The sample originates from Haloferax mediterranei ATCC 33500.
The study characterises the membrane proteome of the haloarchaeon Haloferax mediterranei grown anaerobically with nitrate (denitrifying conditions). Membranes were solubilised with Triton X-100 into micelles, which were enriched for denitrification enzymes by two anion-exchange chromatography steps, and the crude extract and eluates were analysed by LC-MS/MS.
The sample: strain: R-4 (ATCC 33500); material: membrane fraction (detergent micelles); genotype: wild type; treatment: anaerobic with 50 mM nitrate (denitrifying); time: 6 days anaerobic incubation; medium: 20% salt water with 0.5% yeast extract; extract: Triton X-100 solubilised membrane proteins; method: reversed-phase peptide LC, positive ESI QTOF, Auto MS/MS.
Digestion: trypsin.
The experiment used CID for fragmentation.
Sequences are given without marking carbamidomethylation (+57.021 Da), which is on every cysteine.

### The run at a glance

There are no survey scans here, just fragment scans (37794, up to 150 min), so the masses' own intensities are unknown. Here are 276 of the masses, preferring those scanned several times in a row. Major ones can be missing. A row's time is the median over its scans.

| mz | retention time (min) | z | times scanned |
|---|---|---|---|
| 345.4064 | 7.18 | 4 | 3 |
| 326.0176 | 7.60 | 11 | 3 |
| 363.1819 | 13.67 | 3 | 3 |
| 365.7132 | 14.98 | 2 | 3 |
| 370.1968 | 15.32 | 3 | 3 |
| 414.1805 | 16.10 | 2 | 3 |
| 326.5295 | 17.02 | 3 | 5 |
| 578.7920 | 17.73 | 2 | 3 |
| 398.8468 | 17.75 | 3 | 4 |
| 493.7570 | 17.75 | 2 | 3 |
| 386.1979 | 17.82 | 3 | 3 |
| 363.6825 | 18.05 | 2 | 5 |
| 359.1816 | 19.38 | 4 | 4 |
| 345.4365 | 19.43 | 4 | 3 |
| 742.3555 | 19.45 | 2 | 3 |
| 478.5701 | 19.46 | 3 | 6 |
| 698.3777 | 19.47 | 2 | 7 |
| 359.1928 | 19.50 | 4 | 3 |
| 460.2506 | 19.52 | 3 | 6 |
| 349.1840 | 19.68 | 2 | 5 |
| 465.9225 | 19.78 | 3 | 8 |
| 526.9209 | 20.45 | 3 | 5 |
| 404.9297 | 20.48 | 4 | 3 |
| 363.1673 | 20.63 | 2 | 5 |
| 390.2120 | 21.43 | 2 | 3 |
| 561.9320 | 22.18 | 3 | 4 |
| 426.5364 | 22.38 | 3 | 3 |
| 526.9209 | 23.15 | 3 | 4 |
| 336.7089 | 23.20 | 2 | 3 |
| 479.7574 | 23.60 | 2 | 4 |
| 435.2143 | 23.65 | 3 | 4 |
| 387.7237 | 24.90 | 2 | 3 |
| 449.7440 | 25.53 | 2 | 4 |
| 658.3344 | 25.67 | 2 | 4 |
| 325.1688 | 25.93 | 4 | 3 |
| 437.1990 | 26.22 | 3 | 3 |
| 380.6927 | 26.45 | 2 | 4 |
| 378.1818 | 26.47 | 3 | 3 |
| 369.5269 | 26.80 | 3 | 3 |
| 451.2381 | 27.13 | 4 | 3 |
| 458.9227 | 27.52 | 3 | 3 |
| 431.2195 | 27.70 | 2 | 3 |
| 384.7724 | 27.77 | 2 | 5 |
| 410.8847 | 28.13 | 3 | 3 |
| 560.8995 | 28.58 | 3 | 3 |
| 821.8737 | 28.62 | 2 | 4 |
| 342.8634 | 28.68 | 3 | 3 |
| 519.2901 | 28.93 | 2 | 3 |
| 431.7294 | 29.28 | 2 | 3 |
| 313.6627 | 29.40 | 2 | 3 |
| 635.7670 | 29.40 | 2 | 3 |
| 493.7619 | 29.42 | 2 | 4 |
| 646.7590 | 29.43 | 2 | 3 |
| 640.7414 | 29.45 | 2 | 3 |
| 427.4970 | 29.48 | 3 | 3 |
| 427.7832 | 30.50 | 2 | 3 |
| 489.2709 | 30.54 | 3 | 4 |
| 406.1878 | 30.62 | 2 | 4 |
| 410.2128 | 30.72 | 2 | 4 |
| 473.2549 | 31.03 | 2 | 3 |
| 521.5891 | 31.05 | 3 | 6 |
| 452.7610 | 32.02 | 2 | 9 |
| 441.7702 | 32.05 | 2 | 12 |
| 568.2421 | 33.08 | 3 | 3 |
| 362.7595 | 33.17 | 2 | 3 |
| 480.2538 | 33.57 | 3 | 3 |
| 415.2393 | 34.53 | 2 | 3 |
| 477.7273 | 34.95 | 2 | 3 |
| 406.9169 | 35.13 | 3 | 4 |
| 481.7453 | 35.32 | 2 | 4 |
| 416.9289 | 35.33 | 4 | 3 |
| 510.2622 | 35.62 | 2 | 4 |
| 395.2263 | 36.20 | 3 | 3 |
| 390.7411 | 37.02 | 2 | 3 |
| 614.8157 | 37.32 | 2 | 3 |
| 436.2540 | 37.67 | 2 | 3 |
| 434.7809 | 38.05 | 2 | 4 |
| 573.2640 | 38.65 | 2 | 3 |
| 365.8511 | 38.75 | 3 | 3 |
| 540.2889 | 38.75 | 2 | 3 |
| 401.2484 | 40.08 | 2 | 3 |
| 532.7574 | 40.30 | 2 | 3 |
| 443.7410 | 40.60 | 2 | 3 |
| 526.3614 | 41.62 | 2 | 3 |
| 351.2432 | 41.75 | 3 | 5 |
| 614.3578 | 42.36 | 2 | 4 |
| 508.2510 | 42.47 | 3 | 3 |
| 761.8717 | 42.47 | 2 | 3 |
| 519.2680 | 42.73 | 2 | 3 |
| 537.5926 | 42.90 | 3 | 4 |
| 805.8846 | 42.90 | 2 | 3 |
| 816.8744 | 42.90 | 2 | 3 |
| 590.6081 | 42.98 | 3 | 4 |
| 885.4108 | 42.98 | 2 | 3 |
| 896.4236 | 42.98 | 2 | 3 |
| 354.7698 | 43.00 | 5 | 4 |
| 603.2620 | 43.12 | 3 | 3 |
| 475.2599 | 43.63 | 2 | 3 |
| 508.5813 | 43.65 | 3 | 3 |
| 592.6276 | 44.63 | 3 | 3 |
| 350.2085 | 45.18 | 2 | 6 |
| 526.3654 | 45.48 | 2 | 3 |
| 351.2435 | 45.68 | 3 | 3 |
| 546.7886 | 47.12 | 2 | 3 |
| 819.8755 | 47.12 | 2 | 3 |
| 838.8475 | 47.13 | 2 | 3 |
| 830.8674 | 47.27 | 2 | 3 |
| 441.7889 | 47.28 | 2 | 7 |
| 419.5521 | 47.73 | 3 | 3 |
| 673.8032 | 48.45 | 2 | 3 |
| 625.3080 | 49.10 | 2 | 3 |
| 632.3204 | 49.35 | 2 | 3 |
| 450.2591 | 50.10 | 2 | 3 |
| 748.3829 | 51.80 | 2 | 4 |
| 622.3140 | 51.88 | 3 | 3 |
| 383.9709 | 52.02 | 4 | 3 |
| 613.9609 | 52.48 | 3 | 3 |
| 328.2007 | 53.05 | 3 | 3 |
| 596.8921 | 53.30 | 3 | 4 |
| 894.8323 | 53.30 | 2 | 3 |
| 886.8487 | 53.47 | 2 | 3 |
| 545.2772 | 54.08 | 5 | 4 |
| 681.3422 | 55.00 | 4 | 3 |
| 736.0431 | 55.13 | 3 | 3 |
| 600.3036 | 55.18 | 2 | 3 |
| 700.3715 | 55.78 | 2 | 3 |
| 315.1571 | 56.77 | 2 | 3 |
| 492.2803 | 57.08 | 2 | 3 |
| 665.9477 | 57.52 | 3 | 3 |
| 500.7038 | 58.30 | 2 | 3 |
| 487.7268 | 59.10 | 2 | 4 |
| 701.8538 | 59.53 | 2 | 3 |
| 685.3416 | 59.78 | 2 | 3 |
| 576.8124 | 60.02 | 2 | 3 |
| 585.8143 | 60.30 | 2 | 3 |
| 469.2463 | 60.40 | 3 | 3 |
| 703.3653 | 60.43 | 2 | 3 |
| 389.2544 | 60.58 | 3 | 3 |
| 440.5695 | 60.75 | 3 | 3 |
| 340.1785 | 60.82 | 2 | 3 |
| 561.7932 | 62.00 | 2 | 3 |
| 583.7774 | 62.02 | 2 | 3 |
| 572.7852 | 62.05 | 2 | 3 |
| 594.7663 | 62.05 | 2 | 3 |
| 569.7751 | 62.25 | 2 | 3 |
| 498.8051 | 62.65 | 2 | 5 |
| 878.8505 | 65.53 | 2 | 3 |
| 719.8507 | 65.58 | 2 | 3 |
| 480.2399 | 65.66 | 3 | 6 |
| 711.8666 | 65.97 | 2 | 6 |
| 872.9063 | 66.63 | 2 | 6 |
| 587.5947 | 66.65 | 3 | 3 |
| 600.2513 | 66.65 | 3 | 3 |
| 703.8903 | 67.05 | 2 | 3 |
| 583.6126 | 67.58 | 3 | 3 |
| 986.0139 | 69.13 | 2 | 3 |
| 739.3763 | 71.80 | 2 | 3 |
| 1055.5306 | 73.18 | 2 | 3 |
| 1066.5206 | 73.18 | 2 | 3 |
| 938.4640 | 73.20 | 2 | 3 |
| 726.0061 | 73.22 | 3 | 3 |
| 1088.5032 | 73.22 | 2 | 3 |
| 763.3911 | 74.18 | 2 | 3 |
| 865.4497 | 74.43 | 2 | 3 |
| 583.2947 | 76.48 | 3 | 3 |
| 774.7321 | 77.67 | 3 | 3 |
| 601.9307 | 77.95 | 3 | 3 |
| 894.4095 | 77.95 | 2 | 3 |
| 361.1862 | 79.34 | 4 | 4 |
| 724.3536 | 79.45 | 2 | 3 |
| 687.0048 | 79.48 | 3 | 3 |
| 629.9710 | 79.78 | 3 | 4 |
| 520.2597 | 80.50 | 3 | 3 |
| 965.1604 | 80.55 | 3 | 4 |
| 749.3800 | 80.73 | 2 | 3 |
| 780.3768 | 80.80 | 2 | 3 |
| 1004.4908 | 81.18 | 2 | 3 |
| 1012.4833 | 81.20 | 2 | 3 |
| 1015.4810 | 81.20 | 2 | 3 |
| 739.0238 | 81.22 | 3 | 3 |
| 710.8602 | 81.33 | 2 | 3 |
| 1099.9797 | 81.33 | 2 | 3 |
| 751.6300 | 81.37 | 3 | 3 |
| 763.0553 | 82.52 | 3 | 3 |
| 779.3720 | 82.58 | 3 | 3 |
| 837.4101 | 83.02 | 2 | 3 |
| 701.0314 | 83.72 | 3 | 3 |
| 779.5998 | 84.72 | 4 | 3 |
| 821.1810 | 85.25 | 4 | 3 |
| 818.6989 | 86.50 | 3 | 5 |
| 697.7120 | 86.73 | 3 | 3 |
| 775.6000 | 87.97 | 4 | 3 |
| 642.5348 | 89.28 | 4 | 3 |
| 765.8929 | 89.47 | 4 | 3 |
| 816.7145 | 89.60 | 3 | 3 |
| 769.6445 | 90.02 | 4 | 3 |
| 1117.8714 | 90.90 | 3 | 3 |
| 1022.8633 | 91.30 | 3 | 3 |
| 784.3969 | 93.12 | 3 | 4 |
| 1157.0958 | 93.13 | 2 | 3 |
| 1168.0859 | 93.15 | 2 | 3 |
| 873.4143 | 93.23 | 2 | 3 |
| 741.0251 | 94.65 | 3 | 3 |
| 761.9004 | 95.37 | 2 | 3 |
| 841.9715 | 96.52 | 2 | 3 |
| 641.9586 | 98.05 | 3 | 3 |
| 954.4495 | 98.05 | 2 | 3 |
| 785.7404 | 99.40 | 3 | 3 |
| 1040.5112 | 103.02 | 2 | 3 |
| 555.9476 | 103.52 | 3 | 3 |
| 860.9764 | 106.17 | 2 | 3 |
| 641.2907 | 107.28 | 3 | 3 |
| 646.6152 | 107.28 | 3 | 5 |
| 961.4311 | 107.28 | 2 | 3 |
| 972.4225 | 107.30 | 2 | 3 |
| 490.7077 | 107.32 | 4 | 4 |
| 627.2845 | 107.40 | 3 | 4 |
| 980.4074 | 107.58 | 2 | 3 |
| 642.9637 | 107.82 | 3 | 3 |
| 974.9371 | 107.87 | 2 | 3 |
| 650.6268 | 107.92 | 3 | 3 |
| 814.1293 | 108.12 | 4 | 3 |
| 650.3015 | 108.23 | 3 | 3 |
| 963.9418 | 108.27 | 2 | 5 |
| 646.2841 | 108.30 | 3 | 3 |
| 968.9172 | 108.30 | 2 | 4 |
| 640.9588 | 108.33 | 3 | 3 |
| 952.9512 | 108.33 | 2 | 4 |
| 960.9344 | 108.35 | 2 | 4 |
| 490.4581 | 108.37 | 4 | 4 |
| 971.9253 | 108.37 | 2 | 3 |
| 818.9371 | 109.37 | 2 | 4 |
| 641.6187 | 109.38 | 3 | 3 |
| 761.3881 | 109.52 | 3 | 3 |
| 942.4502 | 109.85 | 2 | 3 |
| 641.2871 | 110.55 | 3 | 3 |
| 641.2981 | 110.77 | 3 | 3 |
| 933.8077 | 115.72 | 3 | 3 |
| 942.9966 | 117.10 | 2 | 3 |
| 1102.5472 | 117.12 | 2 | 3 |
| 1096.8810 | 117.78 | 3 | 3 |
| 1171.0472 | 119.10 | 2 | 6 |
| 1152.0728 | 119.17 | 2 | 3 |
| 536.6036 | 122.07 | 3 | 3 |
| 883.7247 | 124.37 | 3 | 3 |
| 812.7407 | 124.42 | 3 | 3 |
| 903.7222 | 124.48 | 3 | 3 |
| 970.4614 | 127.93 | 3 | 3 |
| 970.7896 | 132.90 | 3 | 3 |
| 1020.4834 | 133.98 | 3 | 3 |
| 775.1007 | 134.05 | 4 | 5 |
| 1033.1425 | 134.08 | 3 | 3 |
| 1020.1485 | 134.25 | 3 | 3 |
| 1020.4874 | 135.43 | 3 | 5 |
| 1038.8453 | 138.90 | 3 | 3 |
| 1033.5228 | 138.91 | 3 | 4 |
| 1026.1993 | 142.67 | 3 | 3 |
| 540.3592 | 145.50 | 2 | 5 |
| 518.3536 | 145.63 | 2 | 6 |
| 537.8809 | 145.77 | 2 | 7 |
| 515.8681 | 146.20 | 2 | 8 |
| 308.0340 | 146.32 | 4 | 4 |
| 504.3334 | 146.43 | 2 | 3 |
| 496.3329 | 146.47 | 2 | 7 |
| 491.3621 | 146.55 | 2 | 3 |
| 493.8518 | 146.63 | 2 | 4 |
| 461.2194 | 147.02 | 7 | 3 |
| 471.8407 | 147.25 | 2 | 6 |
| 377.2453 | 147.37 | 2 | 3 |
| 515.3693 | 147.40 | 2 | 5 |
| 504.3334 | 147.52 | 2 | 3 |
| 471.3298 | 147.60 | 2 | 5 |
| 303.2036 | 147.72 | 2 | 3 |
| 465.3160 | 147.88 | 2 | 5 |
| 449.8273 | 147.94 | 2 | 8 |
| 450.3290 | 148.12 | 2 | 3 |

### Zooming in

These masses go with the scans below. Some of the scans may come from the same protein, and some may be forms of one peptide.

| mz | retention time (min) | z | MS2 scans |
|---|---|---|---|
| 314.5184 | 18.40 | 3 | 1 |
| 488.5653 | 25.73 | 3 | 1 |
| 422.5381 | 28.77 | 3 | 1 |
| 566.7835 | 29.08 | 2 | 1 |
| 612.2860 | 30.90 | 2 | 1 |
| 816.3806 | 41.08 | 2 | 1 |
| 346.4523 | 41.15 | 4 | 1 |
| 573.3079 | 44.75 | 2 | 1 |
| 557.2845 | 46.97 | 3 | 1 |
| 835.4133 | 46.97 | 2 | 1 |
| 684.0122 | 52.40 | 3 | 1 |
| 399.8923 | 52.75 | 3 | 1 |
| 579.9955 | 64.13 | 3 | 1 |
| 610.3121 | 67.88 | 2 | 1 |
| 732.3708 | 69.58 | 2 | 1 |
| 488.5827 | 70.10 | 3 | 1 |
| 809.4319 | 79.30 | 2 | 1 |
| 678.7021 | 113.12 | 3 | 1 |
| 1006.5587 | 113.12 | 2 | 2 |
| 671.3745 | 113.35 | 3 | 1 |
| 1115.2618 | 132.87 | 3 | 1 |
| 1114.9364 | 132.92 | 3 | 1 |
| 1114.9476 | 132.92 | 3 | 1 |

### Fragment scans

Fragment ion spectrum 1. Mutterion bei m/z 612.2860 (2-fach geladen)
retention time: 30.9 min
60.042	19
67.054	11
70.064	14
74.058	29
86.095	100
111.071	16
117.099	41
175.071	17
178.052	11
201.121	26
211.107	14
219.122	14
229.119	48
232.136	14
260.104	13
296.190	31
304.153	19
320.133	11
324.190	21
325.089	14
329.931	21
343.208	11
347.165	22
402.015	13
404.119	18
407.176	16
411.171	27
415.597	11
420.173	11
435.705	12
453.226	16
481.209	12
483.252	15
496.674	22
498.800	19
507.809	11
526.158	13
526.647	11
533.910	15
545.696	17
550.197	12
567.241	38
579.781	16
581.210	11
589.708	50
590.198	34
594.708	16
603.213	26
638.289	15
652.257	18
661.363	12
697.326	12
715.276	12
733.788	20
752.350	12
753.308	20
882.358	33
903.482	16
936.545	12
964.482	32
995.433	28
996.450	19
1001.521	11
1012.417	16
First choice: EVIEDAGYGDR
How sure: 99%
Not ruled out: none in contention
Source protein: Peptidase (pepQ1, I3R3A4)
Identified fragments: y3 (347.17); y6 (638.29); y7 (753.31); y8 (882.36); y9 (995.43); b2 (229.12); b2-18 (211.11); b3-18 (324.19); b4-18 (453.23); a2 (201.12); immonium L/I (86.10)

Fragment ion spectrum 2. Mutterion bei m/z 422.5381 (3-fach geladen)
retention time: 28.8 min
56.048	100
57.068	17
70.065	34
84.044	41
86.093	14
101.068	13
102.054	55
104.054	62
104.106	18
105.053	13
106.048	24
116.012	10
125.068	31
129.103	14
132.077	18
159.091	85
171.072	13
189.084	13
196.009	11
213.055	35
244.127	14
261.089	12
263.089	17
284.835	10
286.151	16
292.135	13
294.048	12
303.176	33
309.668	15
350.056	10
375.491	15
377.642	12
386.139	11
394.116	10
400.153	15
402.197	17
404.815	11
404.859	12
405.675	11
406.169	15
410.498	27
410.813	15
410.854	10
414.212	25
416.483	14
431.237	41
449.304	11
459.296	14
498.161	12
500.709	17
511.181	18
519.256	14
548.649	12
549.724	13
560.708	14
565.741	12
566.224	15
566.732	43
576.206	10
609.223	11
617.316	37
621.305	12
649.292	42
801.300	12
First choice: RFESEWQQR
How sure: 90%
Not ruled out: none in contention
Source protein: Uncharacterized protein (HFX_1021, I3R3C9)
Identified fragments: y2 (303.18); y3 (431.24); y4 (617.32); b5 (649.29); y2-17 (286.15); y3-17 (414.21); immonium E-18 (84.04); immonium E (102.05); immonium W (159.09)

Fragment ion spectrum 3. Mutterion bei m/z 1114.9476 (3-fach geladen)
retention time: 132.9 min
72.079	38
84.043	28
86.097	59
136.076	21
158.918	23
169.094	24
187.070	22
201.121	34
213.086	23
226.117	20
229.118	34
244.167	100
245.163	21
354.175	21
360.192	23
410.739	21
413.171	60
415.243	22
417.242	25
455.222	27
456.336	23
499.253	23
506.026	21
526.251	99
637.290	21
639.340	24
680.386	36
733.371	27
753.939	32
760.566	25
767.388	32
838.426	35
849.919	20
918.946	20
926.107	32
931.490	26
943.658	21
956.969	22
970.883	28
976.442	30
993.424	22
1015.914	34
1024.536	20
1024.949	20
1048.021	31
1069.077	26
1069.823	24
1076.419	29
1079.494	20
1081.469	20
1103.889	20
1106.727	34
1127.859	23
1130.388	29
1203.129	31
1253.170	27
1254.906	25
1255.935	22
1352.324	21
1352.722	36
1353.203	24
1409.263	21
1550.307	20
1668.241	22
First choice: APDEIIQATVQEDVDVLGISILSGAHNTLVPK
How sure: 90%
Not ruled out: none in contention
Source protein: Cobalamin B12-binding domain-containing protein (mcmB, I3R2R3)
Identified fragments: y2 (244.17); y15^2 (753.94); y24^2 (1253.17); y26^2 (1352.72); y27^2 (1409.26); b2 (169.09); b4 (413.17); b5 (526.25); b6 (639.34); b7 (767.39); b8 (838.43); b30^2 (1550.31); immonium V (72.08); immonium E-18 (84.04); immonium L/I (86.10)

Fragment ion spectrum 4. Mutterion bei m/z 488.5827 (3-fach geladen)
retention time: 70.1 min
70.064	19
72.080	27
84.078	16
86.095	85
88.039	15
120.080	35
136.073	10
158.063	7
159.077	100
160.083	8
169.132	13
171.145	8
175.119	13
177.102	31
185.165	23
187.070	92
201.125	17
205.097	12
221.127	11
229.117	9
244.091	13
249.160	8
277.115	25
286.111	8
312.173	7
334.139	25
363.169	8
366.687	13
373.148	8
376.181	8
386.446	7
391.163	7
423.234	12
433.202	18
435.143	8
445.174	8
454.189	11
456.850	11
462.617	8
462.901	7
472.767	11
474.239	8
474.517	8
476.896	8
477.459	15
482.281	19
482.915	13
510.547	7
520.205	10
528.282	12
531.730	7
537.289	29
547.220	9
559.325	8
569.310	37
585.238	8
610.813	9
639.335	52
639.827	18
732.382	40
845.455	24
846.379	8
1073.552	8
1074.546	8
First choice: DAGFEVIYSGLHR
How sure: 99%
Not ruled out: none in contention
Source protein: Cobalamin B12-binding domain-containing protein (mcmB, I3R2R3)
Identified fragments: y1 (175.12); y2 (312.17); y4 (482.28); y5 (569.31); y6 (732.38); y6^2 (366.69); y7 (845.46); y7^2 (423.23); y8^2 (472.77); y9 (1073.55); y9^2 (537.29); y10^2 (610.81); y11^2 (639.34); b2 (187.07); b3 (244.09); b4 (391.16); b5 (520.21); y9-18^2 (528.28); b4-18 (373.15); a1 (88.04); a2 (159.08); p-17^3 (482.92); internal-GF-28 (177.10); internal-GF (205.10); internal-EV (229.12); internal-FE (277.12); internal-GFE (334.14); internal-FEV (376.18); internal-GFEV (433.20); immonium V (72.08); immonium L/I (86.10); immonium F (120.08); immonium Y (136.07); y9 iso1 (1074.55)

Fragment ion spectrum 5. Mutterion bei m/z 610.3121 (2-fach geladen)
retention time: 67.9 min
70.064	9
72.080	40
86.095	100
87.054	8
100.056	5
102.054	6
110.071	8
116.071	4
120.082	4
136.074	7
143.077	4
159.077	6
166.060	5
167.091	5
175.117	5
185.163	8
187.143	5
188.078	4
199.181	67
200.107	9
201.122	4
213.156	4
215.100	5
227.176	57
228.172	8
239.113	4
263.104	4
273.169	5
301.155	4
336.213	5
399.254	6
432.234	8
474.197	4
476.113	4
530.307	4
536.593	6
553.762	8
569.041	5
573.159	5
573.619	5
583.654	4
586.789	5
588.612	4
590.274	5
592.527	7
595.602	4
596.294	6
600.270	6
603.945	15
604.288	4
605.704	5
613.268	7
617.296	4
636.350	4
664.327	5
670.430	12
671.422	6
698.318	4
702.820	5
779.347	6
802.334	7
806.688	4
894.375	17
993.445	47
First choice: ILVDDTMWAR
How sure: 99%
Not ruled out: none in contention
Source protein: Peptidase (pepQ1, I3R3A4)
Identified fragments: y1 (175.12); y3 (432.23); y5 (664.33); y6 (779.35); y7 (894.38); y8 (993.45); y9^2 (553.76); b2 (227.18); a2 (199.18); internal-VD (215.10); immonium V (72.08); immonium L/I (86.10)

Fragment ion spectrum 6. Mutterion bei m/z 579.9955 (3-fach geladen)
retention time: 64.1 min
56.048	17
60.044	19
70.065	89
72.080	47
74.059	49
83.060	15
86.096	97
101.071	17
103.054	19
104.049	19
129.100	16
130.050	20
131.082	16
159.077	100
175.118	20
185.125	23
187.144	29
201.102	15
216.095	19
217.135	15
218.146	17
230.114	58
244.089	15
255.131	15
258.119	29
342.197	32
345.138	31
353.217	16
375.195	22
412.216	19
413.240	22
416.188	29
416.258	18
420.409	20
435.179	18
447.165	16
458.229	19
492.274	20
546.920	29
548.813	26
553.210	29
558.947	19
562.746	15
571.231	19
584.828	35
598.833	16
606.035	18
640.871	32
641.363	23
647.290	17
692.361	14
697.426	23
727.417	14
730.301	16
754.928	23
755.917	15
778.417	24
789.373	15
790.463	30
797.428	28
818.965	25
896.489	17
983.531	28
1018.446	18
First choice: TGADLLAISVGTQHGVAK
How sure: 90%
Not ruled out: none in contention
Source protein: Fructose-bisphosphate aldolase (fba, I3R4V5)
Identified fragments: y1^2 (74.06); y2 (218.15); y8 (797.43); y9 (896.49); y10 (983.53); y10^2 (492.27); y11^2 (548.81); y13^2 (640.87); y14^2 (697.43); y15^2 (754.93); y17^2 (818.97); b2 (159.08); b3 (230.11); b4 (345.14); b5 (458.23); a2 (131.08); internal-ADLL (413.24); immonium S (60.04); immonium V (72.08); immonium L/I (86.10); immonium Q (101.07)

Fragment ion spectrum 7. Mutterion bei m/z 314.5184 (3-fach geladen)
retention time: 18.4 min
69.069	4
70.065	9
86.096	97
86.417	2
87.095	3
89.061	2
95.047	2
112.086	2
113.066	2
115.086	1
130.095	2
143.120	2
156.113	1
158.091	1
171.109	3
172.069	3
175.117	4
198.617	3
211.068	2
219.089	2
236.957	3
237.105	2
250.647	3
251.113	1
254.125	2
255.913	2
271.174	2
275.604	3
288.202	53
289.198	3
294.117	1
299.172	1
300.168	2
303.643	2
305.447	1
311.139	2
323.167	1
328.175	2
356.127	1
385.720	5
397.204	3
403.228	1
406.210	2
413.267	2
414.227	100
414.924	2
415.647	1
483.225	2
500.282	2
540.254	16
First choice: no reliable match

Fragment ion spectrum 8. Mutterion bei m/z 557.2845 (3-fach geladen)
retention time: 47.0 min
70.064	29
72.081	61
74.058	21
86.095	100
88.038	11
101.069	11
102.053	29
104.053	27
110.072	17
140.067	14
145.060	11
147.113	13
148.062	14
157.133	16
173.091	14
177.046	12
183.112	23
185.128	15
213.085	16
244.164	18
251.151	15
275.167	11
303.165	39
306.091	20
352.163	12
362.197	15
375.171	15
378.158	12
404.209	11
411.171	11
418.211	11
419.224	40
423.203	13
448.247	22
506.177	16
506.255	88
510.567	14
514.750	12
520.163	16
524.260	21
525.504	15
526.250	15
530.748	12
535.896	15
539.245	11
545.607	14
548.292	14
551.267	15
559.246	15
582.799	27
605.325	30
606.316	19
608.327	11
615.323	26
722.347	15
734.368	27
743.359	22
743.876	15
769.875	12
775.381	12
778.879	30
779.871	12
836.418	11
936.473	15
First choice: IADVHADLTEVSGSAGK
How sure: 99%
Not ruled out: none in contention
Source protein: Fructose-bisphosphate aldolase (fba, I3R4V5)
Identified fragments: y1 (147.11); y3 (275.17); y4 (362.20); y5 (419.22); y6 (506.26); y7 (605.33); y7^2 (303.17); y8 (734.37); y15^2 (743.36); y16^2 (778.88); b2 (185.13); b7 (722.35); b8^2 (418.21); b9 (936.47); b11^2 (582.80); y4-17^2 (173.09); y16-18^2 (769.88); b10-18^2 (524.26); a2 (157.13); internal-SG (145.06); internal-DVH (352.16); immonium V (72.08); immonium T (74.06); immonium L/I (86.10); immonium D (88.04); immonium E (102.05); immonium H (110.07)

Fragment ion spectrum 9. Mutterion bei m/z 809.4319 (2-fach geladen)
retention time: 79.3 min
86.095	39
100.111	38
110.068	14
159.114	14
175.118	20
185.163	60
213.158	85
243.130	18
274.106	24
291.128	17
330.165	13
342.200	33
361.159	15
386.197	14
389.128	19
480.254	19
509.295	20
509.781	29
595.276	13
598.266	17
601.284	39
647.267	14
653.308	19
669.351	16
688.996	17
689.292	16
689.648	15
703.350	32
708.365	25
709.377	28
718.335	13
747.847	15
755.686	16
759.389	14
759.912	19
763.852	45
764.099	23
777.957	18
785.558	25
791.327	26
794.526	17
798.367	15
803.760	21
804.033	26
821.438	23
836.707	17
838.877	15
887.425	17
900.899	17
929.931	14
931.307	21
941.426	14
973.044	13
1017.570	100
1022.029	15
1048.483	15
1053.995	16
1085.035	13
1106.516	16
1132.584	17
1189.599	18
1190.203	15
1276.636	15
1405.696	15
First choice: VIESGDPVILDFGTR
How sure: 99%
Not ruled out: none in contention
Source protein: Peptidase (pepQ1, I3R3A4)
Identified fragments: y1 (175.12); y4 (480.25); y5 (595.28); y6 (708.37); y7 (821.44); y9 (1017.57); y9^2 (509.30); y10 (1132.58); y11 (1189.60); y12 (1276.64); y13 (1405.70); y13^2 (703.35); b2 (213.16); b3 (342.20); b6 (601.28); a2 (185.16); internal-IES (330.17); internal-ESGD (389.13); immonium L/I (86.10)

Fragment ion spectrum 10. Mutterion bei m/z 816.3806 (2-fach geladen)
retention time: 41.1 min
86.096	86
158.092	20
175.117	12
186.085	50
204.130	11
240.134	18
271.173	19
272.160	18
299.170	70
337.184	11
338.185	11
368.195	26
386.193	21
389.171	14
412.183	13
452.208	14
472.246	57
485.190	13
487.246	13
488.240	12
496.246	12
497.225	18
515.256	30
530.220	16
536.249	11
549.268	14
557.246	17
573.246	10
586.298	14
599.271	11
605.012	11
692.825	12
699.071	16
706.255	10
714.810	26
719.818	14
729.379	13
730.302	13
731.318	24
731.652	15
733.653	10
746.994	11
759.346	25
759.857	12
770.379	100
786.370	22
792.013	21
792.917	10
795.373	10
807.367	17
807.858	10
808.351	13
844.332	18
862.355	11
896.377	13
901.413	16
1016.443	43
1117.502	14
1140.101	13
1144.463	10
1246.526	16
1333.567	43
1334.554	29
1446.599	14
First choice: NALSETDMPSNPEAR
How sure: 90%
Not ruled out: none in contention
Source protein: Uncharacterized protein (HFX_1021, I3R3C9)
Identified fragments: y1 (175.12); y4 (472.25); y5 (586.30); y7 (770.38); y8 (901.41); y9 (1016.44); y10 (1117.50); y11 (1246.53); y12 (1333.57); y14^2 (759.35); b2 (186.09); b3 (299.17); b5 (515.26); b7 (731.32); b8 (862.36); b4-18 (368.20); b6-17 (599.27); a2 (158.09); a3 (271.17); a5 (487.25); p-18^2 (807.37); p-17^2 (807.86); internal-ALS (272.16); internal-NPEA (412.18); immonium L/I (86.10)

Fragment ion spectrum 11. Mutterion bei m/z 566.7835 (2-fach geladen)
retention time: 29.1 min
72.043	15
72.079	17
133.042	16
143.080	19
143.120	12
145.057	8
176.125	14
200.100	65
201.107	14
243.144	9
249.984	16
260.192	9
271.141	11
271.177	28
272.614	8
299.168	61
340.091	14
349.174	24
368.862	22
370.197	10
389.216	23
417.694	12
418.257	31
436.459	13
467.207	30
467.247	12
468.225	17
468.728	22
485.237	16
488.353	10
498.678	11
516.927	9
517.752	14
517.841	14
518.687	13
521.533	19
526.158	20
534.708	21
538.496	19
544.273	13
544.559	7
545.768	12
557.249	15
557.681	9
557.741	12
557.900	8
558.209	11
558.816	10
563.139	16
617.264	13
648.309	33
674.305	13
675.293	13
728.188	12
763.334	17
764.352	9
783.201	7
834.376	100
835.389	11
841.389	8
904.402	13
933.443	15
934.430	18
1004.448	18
First choice: AGAVADCVVDR
How sure: 90%
Not ruled out: none in contention
Source protein: Peptidase (pepQ1, I3R3A4)
Identified fragments: y3 (389.22); y5 (648.31); y6 (763.33); y7 (834.38); y7^2 (417.69); y8 (933.44); b3 (200.10); b4 (299.17); b6 (485.24); a4 (271.18); immonium V (72.08); immonium C(cam) (133.04)

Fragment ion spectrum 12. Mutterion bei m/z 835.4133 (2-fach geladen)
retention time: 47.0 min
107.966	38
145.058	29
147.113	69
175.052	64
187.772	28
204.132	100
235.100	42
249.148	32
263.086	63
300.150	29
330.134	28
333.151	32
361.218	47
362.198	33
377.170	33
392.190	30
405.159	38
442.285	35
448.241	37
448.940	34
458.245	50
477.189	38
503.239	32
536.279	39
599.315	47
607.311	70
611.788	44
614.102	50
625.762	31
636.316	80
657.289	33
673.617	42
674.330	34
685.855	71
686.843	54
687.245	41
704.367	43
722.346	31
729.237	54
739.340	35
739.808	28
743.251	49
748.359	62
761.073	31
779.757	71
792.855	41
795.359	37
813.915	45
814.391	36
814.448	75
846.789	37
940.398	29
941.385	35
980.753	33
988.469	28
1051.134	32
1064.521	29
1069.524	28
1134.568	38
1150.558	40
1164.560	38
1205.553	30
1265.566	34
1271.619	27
Same neutral mass as scan 8, at another charge and at about the same time. Shared peaks include scan 8's b7, y1 and y4.
First choice: IADVHADLTEVSGSAGK
How sure: 90%
Not ruled out: none in contention
Source protein: Fructose-bisphosphate aldolase (fba, I3R4V5)
Identified fragments: y1 (147.11); y2 (204.13); y4 (362.20); y12 (1134.57); y13 (1271.62); y13^2 (636.32); y14^2 (685.86); b3 (300.15); b5 (536.28); b6 (607.31); b7 (722.35)

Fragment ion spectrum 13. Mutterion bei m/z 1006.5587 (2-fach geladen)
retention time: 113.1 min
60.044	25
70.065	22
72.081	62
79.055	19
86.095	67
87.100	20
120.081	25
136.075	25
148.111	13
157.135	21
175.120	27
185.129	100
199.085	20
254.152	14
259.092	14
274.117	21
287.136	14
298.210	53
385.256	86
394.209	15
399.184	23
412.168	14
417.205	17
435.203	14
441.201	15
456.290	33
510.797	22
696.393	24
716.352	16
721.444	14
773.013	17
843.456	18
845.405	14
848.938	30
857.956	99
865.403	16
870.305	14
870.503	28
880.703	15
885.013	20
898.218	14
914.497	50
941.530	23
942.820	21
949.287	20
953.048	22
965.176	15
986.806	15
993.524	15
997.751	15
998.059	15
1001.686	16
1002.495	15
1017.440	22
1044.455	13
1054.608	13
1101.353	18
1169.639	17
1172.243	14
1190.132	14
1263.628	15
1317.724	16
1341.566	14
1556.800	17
First choice: AILPTAEFDLASDVIAPLR
How sure: 99%
Not ruled out: none in contention
Source protein: Peptidase (pepQ1, I3R3A4)
Identified fragments: y1 (175.12); y3 (385.26); y4 (456.29); y8 (870.50); y9 (941.53); y10 (1054.61); y11 (1169.64); y16^2 (857.96); y17^2 (914.50); b2 (185.13); b3 (298.21); b7 (696.39); b8 (843.46); b15 (1556.80); y16-18^2 (848.94); a2 (157.14); p-17^2 (998.06); internal-PTAE (399.18); immonium S (60.04); immonium P (70.07); immonium V (72.08); immonium L/I (86.10); immonium F (120.08)

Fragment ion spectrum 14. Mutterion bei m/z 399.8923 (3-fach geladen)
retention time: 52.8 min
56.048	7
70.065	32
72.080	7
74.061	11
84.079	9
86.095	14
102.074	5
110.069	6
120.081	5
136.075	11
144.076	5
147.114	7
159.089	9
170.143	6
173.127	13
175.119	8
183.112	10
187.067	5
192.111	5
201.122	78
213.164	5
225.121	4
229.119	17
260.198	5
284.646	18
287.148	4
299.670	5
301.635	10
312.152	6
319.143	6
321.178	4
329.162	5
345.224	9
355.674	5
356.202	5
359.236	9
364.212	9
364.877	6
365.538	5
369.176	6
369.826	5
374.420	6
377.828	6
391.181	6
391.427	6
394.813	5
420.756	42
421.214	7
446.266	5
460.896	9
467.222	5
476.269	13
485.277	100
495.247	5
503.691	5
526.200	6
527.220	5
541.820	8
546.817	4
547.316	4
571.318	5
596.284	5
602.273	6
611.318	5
First choice: DLELRPDLAR
How sure: 99%
Not ruled out: none in contention
Source protein: Fructose-bisphosphate aldolase (fba, I3R4V5)
Identified fragments: y1 (175.12); y3 (359.24); y5 (571.32); y6^2 (364.21); y7^2 (420.76); y8^2 (485.28); y9^2 (541.82); b2 (229.12); y8-18^2 (476.27); a2 (201.12); immonium P (70.07); immonium L/I (86.10)

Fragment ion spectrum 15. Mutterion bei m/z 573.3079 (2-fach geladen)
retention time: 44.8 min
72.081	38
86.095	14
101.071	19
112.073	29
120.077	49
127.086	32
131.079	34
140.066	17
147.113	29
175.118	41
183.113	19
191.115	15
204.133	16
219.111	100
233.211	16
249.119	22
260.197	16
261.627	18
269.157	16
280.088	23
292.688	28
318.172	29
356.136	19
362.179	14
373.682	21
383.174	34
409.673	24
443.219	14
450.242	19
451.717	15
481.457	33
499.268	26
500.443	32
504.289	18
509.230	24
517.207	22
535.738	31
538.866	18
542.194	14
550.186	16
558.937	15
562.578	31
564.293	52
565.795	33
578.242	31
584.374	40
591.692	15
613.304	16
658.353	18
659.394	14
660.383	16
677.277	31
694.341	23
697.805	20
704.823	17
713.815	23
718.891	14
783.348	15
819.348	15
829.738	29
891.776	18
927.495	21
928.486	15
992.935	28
First choice: FAGNGDPVAGLK
How sure: 90%
Not ruled out: none in contention
Source protein: Fructose-bisphosphate aldolase (fba, I3R4V5)
Identified fragments: y1 (147.11); y2 (260.20); y6 (584.37); y6^2 (292.69); y10 (927.50); b2 (219.11); a2 (191.12); p-18^2 (564.29); immonium V (72.08); immonium L/I (86.10)

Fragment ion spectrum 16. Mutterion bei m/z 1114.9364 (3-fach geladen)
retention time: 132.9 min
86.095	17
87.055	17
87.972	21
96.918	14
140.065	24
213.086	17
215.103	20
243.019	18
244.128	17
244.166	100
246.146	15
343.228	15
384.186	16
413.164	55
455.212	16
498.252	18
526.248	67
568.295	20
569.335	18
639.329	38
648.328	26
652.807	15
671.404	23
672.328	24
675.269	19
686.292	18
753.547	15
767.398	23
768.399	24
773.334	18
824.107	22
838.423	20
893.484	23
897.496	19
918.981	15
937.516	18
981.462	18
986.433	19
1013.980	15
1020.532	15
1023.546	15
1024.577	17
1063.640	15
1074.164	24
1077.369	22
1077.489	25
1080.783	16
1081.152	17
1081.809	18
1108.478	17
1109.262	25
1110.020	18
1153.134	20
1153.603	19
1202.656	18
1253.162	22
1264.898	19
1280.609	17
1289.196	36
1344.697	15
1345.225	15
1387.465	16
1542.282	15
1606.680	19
Same precursor as scan 3 and at about the same time. Shared peaks include that scan's b4, b5, b6, b7, b8, y2 and y24^2.
First choice: APDEIIQATVQEDVDVLGISILSGAHNTLVPK
How sure: 90%
Not ruled out: none in contention
Source protein: Cobalamin B12-binding domain-containing protein (mcmB, I3R2R3)
Identified fragments: y2 (244.17); y3 (343.23); y6 (671.40); y10 (1023.55); y20^2 (1024.58); y22^2 (1153.13); y23^2 (1202.66); y24^2 (1253.16); b4 (413.16); b5 (526.25); b6 (639.33); b7 (767.40); b8 (838.42); b10-18 (1020.53); a5 (498.25); p-17^3 (1109.26); internal-PDEI (455.21); internal-PDEII (568.30); immonium L/I (86.10); immonium N (87.06)

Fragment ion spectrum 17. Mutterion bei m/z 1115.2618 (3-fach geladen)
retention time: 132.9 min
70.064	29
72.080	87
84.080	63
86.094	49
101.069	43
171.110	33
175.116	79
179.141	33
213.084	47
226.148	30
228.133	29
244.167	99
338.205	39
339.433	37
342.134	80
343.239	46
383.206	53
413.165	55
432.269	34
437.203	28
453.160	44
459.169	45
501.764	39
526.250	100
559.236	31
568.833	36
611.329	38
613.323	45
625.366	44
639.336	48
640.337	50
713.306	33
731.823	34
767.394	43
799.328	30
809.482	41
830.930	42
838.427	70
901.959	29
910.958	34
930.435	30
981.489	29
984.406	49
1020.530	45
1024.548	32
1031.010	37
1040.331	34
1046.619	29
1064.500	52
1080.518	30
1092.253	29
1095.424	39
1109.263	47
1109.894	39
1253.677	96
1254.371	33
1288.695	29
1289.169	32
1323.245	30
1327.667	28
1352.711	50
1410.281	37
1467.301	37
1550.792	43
Against scan 3, the neutral mass is about 0.94 Da heavier. Recurring here: scan 3's b4, b5, b6, b7, b8 and y2. Moved by the same mass, divided by the ion's charge: that scan's b30^2 to 1550.79.
First choice: APDEIIQATVQEDVDVLGISILSGAHN[Deamidated]TLVPK
How sure: 75%
Not ruled out: APDEIIQATVQEDVDVLGISILSGAHNTLVPK isolated at M+1 - 5%
Source protein: Cobalamin B12-binding domain-containing protein (mcmB, I3R2R3), if the peptide is right
Identified fragments (best match): y2 (244.17); y3 (343.24); y10 (1024.55); y24^2 (1253.68); y25^2 (1289.17); b4 (413.17); b5 (526.25); b6 (639.34); b7 (767.39); b8 (838.43); b30^2 (1550.79); b10-18 (1020.53); b26-18^2 (1327.67); p-18^3 (1109.26); internal-EDVD (459.17); immonium P (70.06); immonium V (72.08); immonium K-17 (84.08); immonium L/I (86.09)

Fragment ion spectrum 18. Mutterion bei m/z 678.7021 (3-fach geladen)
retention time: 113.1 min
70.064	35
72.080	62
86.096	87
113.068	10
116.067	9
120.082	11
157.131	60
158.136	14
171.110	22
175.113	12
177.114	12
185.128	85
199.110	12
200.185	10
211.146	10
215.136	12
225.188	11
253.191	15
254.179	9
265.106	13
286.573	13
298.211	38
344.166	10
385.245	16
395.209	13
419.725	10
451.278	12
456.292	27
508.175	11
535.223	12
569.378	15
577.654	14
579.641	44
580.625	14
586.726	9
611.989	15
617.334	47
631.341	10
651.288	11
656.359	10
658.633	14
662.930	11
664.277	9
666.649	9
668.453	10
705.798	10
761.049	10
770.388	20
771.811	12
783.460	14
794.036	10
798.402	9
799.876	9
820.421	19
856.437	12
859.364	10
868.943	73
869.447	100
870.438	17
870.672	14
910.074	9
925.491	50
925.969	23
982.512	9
First choice: AILPTAEFDLASDVIAPLR plus a sodium ion in place of a proton (+21.982 Da), site not determined
How sure: 40%
Not ruled out: none in contention
Source protein: Peptidase (pepQ1, I3R3A4), if the peptide is right
Identified fragments: y4 (456.29); y5 (569.38); y6 (668.45); y7 (783.46); y15^2 (820.42); y16^2 (868.94); y17^2 (925.49); b2 (185.13); b3 (298.21); a2 (157.13); immonium P (70.06); immonium V (72.08); immonium L/I (86.10); immonium F (120.08); y16^2 iso1 (869.45)

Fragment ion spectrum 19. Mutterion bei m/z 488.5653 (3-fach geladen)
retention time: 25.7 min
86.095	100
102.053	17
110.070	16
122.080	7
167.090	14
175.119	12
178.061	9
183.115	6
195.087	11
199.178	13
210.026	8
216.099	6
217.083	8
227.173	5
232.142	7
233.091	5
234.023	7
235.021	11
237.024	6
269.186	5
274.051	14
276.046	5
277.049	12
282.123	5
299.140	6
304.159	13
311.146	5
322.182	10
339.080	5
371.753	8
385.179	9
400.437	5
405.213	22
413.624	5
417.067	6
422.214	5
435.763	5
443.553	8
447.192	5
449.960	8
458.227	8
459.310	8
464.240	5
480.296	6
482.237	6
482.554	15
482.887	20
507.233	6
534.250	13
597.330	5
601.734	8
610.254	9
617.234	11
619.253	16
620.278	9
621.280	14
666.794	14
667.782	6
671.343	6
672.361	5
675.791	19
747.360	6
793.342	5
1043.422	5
First choice: LLGHSYGDSETER
How sure: 99%
Not ruled out: none in contention
Source protein: Uncharacterized protein (HFX_0367, I3R1J3)
Identified fragments: y1 (175.12); y2 (304.16); y3 (405.21); y4 (534.25); y5 (621.28); y5^2 (311.15); y7 (793.34); y9 (1043.42); y11^2 (619.25); y12^2 (675.79); b2 (227.17); b6 (671.34); y11-18^2 (610.25); y12-18^2 (666.79); a2 (199.18); p-18^3 (482.55); p-17^3 (482.89); internal-GH-28 (167.09); internal-GH (195.09); internal-SE (217.08); immonium L/I (86.10); immonium E (102.05); immonium H (110.07)

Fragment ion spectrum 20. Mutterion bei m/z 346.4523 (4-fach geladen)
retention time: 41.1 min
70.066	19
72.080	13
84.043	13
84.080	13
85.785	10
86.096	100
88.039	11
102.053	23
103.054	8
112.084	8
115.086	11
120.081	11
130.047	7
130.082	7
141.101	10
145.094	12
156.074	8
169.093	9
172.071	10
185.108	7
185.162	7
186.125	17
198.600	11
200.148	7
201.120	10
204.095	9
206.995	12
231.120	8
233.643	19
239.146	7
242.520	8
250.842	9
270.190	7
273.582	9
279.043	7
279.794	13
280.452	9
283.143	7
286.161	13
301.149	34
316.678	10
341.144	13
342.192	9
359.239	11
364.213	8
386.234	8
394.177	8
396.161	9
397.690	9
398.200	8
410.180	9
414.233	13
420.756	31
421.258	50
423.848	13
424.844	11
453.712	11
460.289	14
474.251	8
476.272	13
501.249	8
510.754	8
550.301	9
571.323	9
Against scan 14, this peptide measures about 185.13 Da heavier. The peaks in common include scan 14's y3, y5, y6^2 and y7^2. Moved by the same mass: that scan's b2 to 414.23 (b4 here).
First choice: GKDLELRPDLAR
How sure: 99%
Not ruled out: none in contention
Source protein: Fructose-bisphosphate aldolase (fba, I3R4V5)
Identified fragments: y3 (359.24); y5 (571.32); y5^2 (286.16); y6^2 (364.21); y7^2 (420.76); b2 (186.13); b3 (301.15); b4 (414.23); b9^3 (342.19); y8-18^2 (476.27); b3-18 (283.14); immonium P (70.07); immonium E-18 (84.04); immonium K-17 (84.08); immonium L/I (86.10); immonium D (88.04); immonium E (102.05)

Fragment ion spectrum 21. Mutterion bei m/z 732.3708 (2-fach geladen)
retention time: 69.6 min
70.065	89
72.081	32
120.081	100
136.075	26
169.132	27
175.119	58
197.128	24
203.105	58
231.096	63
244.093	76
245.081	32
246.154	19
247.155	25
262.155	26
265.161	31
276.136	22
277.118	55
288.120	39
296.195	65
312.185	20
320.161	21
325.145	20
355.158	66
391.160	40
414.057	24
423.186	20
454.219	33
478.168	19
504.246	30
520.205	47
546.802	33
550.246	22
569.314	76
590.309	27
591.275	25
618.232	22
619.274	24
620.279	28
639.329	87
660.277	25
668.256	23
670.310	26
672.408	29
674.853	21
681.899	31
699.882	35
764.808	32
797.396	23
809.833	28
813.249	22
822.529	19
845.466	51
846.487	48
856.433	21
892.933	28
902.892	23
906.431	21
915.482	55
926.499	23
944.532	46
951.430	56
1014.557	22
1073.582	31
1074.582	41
Same neutral mass as scan 4, in a different charge state. Recurring here: scan 4's b3, b4, b5, y1, y5, y7 and y11^2.
First choice: DAGFEVIYSGLHR
How sure: 99%
Not ruled out: none in contention
Source protein: Cobalamin B12-binding domain-containing protein (mcmB, I3R2R3)
Identified fragments: y1 (175.12); y5 (569.31); y7 (845.47); y8 (944.53); y9 (1073.58); y11^2 (639.33); y12^2 (674.85); b3 (244.09); b4 (391.16); b5 (520.21); b6 (619.27); a6 (591.28); internal-AGF (276.14); immonium V (72.08); immonium F (120.08); immonium Y (136.08); y9 iso1 (1074.58)

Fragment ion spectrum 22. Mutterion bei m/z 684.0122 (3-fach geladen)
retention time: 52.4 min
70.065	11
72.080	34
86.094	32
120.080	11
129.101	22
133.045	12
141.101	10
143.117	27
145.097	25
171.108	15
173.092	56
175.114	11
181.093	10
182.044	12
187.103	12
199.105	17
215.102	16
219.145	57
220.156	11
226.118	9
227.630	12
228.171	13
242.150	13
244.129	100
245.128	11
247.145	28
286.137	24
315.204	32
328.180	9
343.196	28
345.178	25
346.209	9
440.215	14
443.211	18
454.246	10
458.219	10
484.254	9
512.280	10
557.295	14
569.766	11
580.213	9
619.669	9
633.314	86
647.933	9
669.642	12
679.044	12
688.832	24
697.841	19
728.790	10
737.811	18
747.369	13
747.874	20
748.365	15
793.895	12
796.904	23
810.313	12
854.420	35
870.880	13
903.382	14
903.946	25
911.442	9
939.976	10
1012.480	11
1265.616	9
First choice: TAAVDVVEPGVTAGDVDHAAR
How sure: 99%
Not ruled out: none in contention
Source protein: Peptidase (pepQ1, I3R3A4)
Identified fragments: y4 (454.25); y4^2 (227.63); y9 (911.44); y10 (1012.48); y13 (1265.62); y13^2 (633.31); y14^2 (697.84); y15^2 (747.37); y16^2 (796.90); y17^2 (854.42); y18^2 (903.95); b2 (173.09); b3 (244.13); b4 (343.20); b5 (458.22); b6 (557.30); y14-18^2 (688.83); b3-18 (226.12); b5-18 (440.22); a2 (145.10); a4 (315.20); internal-VD (215.10); internal-AAV (242.15); internal-AVD (286.14); internal-DVVE (443.21); immonium P (70.07); immonium V (72.08); y15^2 iso1 (747.87)

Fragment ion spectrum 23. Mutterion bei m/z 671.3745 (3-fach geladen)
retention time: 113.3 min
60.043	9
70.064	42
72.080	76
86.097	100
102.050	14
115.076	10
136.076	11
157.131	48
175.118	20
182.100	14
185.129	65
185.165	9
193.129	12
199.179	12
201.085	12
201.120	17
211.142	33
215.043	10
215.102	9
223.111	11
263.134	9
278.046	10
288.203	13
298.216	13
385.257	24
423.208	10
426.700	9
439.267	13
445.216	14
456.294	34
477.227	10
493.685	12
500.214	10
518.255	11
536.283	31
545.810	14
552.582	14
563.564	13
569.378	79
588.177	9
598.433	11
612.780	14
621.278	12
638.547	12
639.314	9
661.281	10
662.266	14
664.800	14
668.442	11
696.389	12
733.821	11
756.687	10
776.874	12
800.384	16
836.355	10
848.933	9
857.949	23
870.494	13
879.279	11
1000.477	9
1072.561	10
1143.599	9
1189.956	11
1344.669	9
Same neutral mass as scan 13, in a different charge state and at about the same time. Shared peaks include scan 13's b2, b3, b7, y1, y3, y4, y8 and y16^2.
First choice: AILPTAEFDLASDVIAPLR
How sure: 99%
Not ruled out: none in contention
Source protein: Peptidase (pepQ1, I3R3A4)
Identified fragments: y1 (175.12); y2 (288.20); y3 (385.26); y3^2 (193.13); y4 (456.29); y5 (569.38); y6 (668.44); y8 (870.49); y16^2 (857.95); b2 (185.13); b3 (298.22); b7 (696.39); b13 (1344.67); y4-17 (439.27); y16-18^2 (848.93); a2 (157.13); internal-AE (201.09); internal-LP (211.14); internal-DV (215.10); internal-PTAEFD (661.28); immonium P (70.06); immonium V (72.08); immonium L/I (86.10)

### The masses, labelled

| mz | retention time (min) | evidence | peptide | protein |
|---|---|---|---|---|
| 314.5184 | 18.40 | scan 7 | unassigned | - |
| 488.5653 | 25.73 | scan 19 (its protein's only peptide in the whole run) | LLGHSYGDSETER | Uncharacterized protein (I3R1J3) (rests on one peptide) |
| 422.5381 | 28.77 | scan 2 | RFESEWQQR | Uncharacterized protein (I3R3C9) |
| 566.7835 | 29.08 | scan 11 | AGAVADCVVDR | pepQ1 |
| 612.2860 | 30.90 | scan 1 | EVIEDAGYGDR | pepQ1 |
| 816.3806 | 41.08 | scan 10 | NALSETDMPSNPEAR | Uncharacterized protein (I3R3C9) |
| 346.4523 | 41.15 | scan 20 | GKDLELRPDLAR | fba |
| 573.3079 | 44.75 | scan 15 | FAGNGDPVAGLK | fba |
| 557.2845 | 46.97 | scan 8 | IADVHADLTEVSGSAGK | fba |
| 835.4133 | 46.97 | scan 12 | IADVHADLTEVSGSAGK | fba |
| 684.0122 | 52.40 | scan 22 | TAAVDVVEPGVTAGDVDHAAR | pepQ1 |
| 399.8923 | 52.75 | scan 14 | DLELRPDLAR | fba |
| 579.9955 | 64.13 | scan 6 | TGADLLAISVGTQHGVAK | fba |
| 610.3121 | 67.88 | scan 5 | ILVDDTMWAR | pepQ1 |
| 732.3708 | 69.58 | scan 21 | DAGFEVIYSGLHR | mcmB |
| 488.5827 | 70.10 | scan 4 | DAGFEVIYSGLHR | mcmB |
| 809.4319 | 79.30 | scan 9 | VIESGDPVILDFGTR | pepQ1 |
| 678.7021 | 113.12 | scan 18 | AILPTAEFDLASDVIAPLR and a sodium ion in place of a proton (+21.982 Da), position not fixed by the fragments (only a guess) | pepQ1, if the peptide is right |
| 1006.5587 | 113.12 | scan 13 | AILPTAEFDLASDVIAPLR | pepQ1 |
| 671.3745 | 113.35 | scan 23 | AILPTAEFDLASDVIAPLR | pepQ1 |
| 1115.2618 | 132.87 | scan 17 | APDEIIQATVQEDVDVLGISILSGAHN[Deamidated]TLVPK (uncertain) | mcmB, if the peptide is right |
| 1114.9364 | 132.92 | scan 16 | APDEIIQATVQEDVDVLGISILSGAHNTLVPK | mcmB |
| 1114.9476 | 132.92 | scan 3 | APDEIIQATVQEDVDVLGISILSGAHNTLVPK | mcmB |

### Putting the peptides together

- Scans 1, 5, 9, 11, 13, 22 and 23: 6 peptides of Peptidase (pepQ1, I3R3A4). These scans cover residues 104-113, 120-138, 152-162, 217-231 and 265-296 of its 368 residues. Scan 18 may belong here too.
- Scans 2 and 10: 2 peptides of Uncharacterized protein (HFX_1021, I3R3C9). These scans cover residues 128-142 and 179-187 of its 269 residues.
- Scans 3, 4, 16 and 21: 2 peptides of Cobalamin B12-binding domain-containing protein (mcmB, I3R2R3). These scans cover residues 35-79 of its 139 residues. Scan 17 may belong here too.
- Scans 6, 8, 12, 14, 15 and 20: 5 peptides of Fructose-bisphosphate aldolase (fba, I3R4V5). These scans cover residues 59-70, 178-207 and 310-326 of its 336 residues.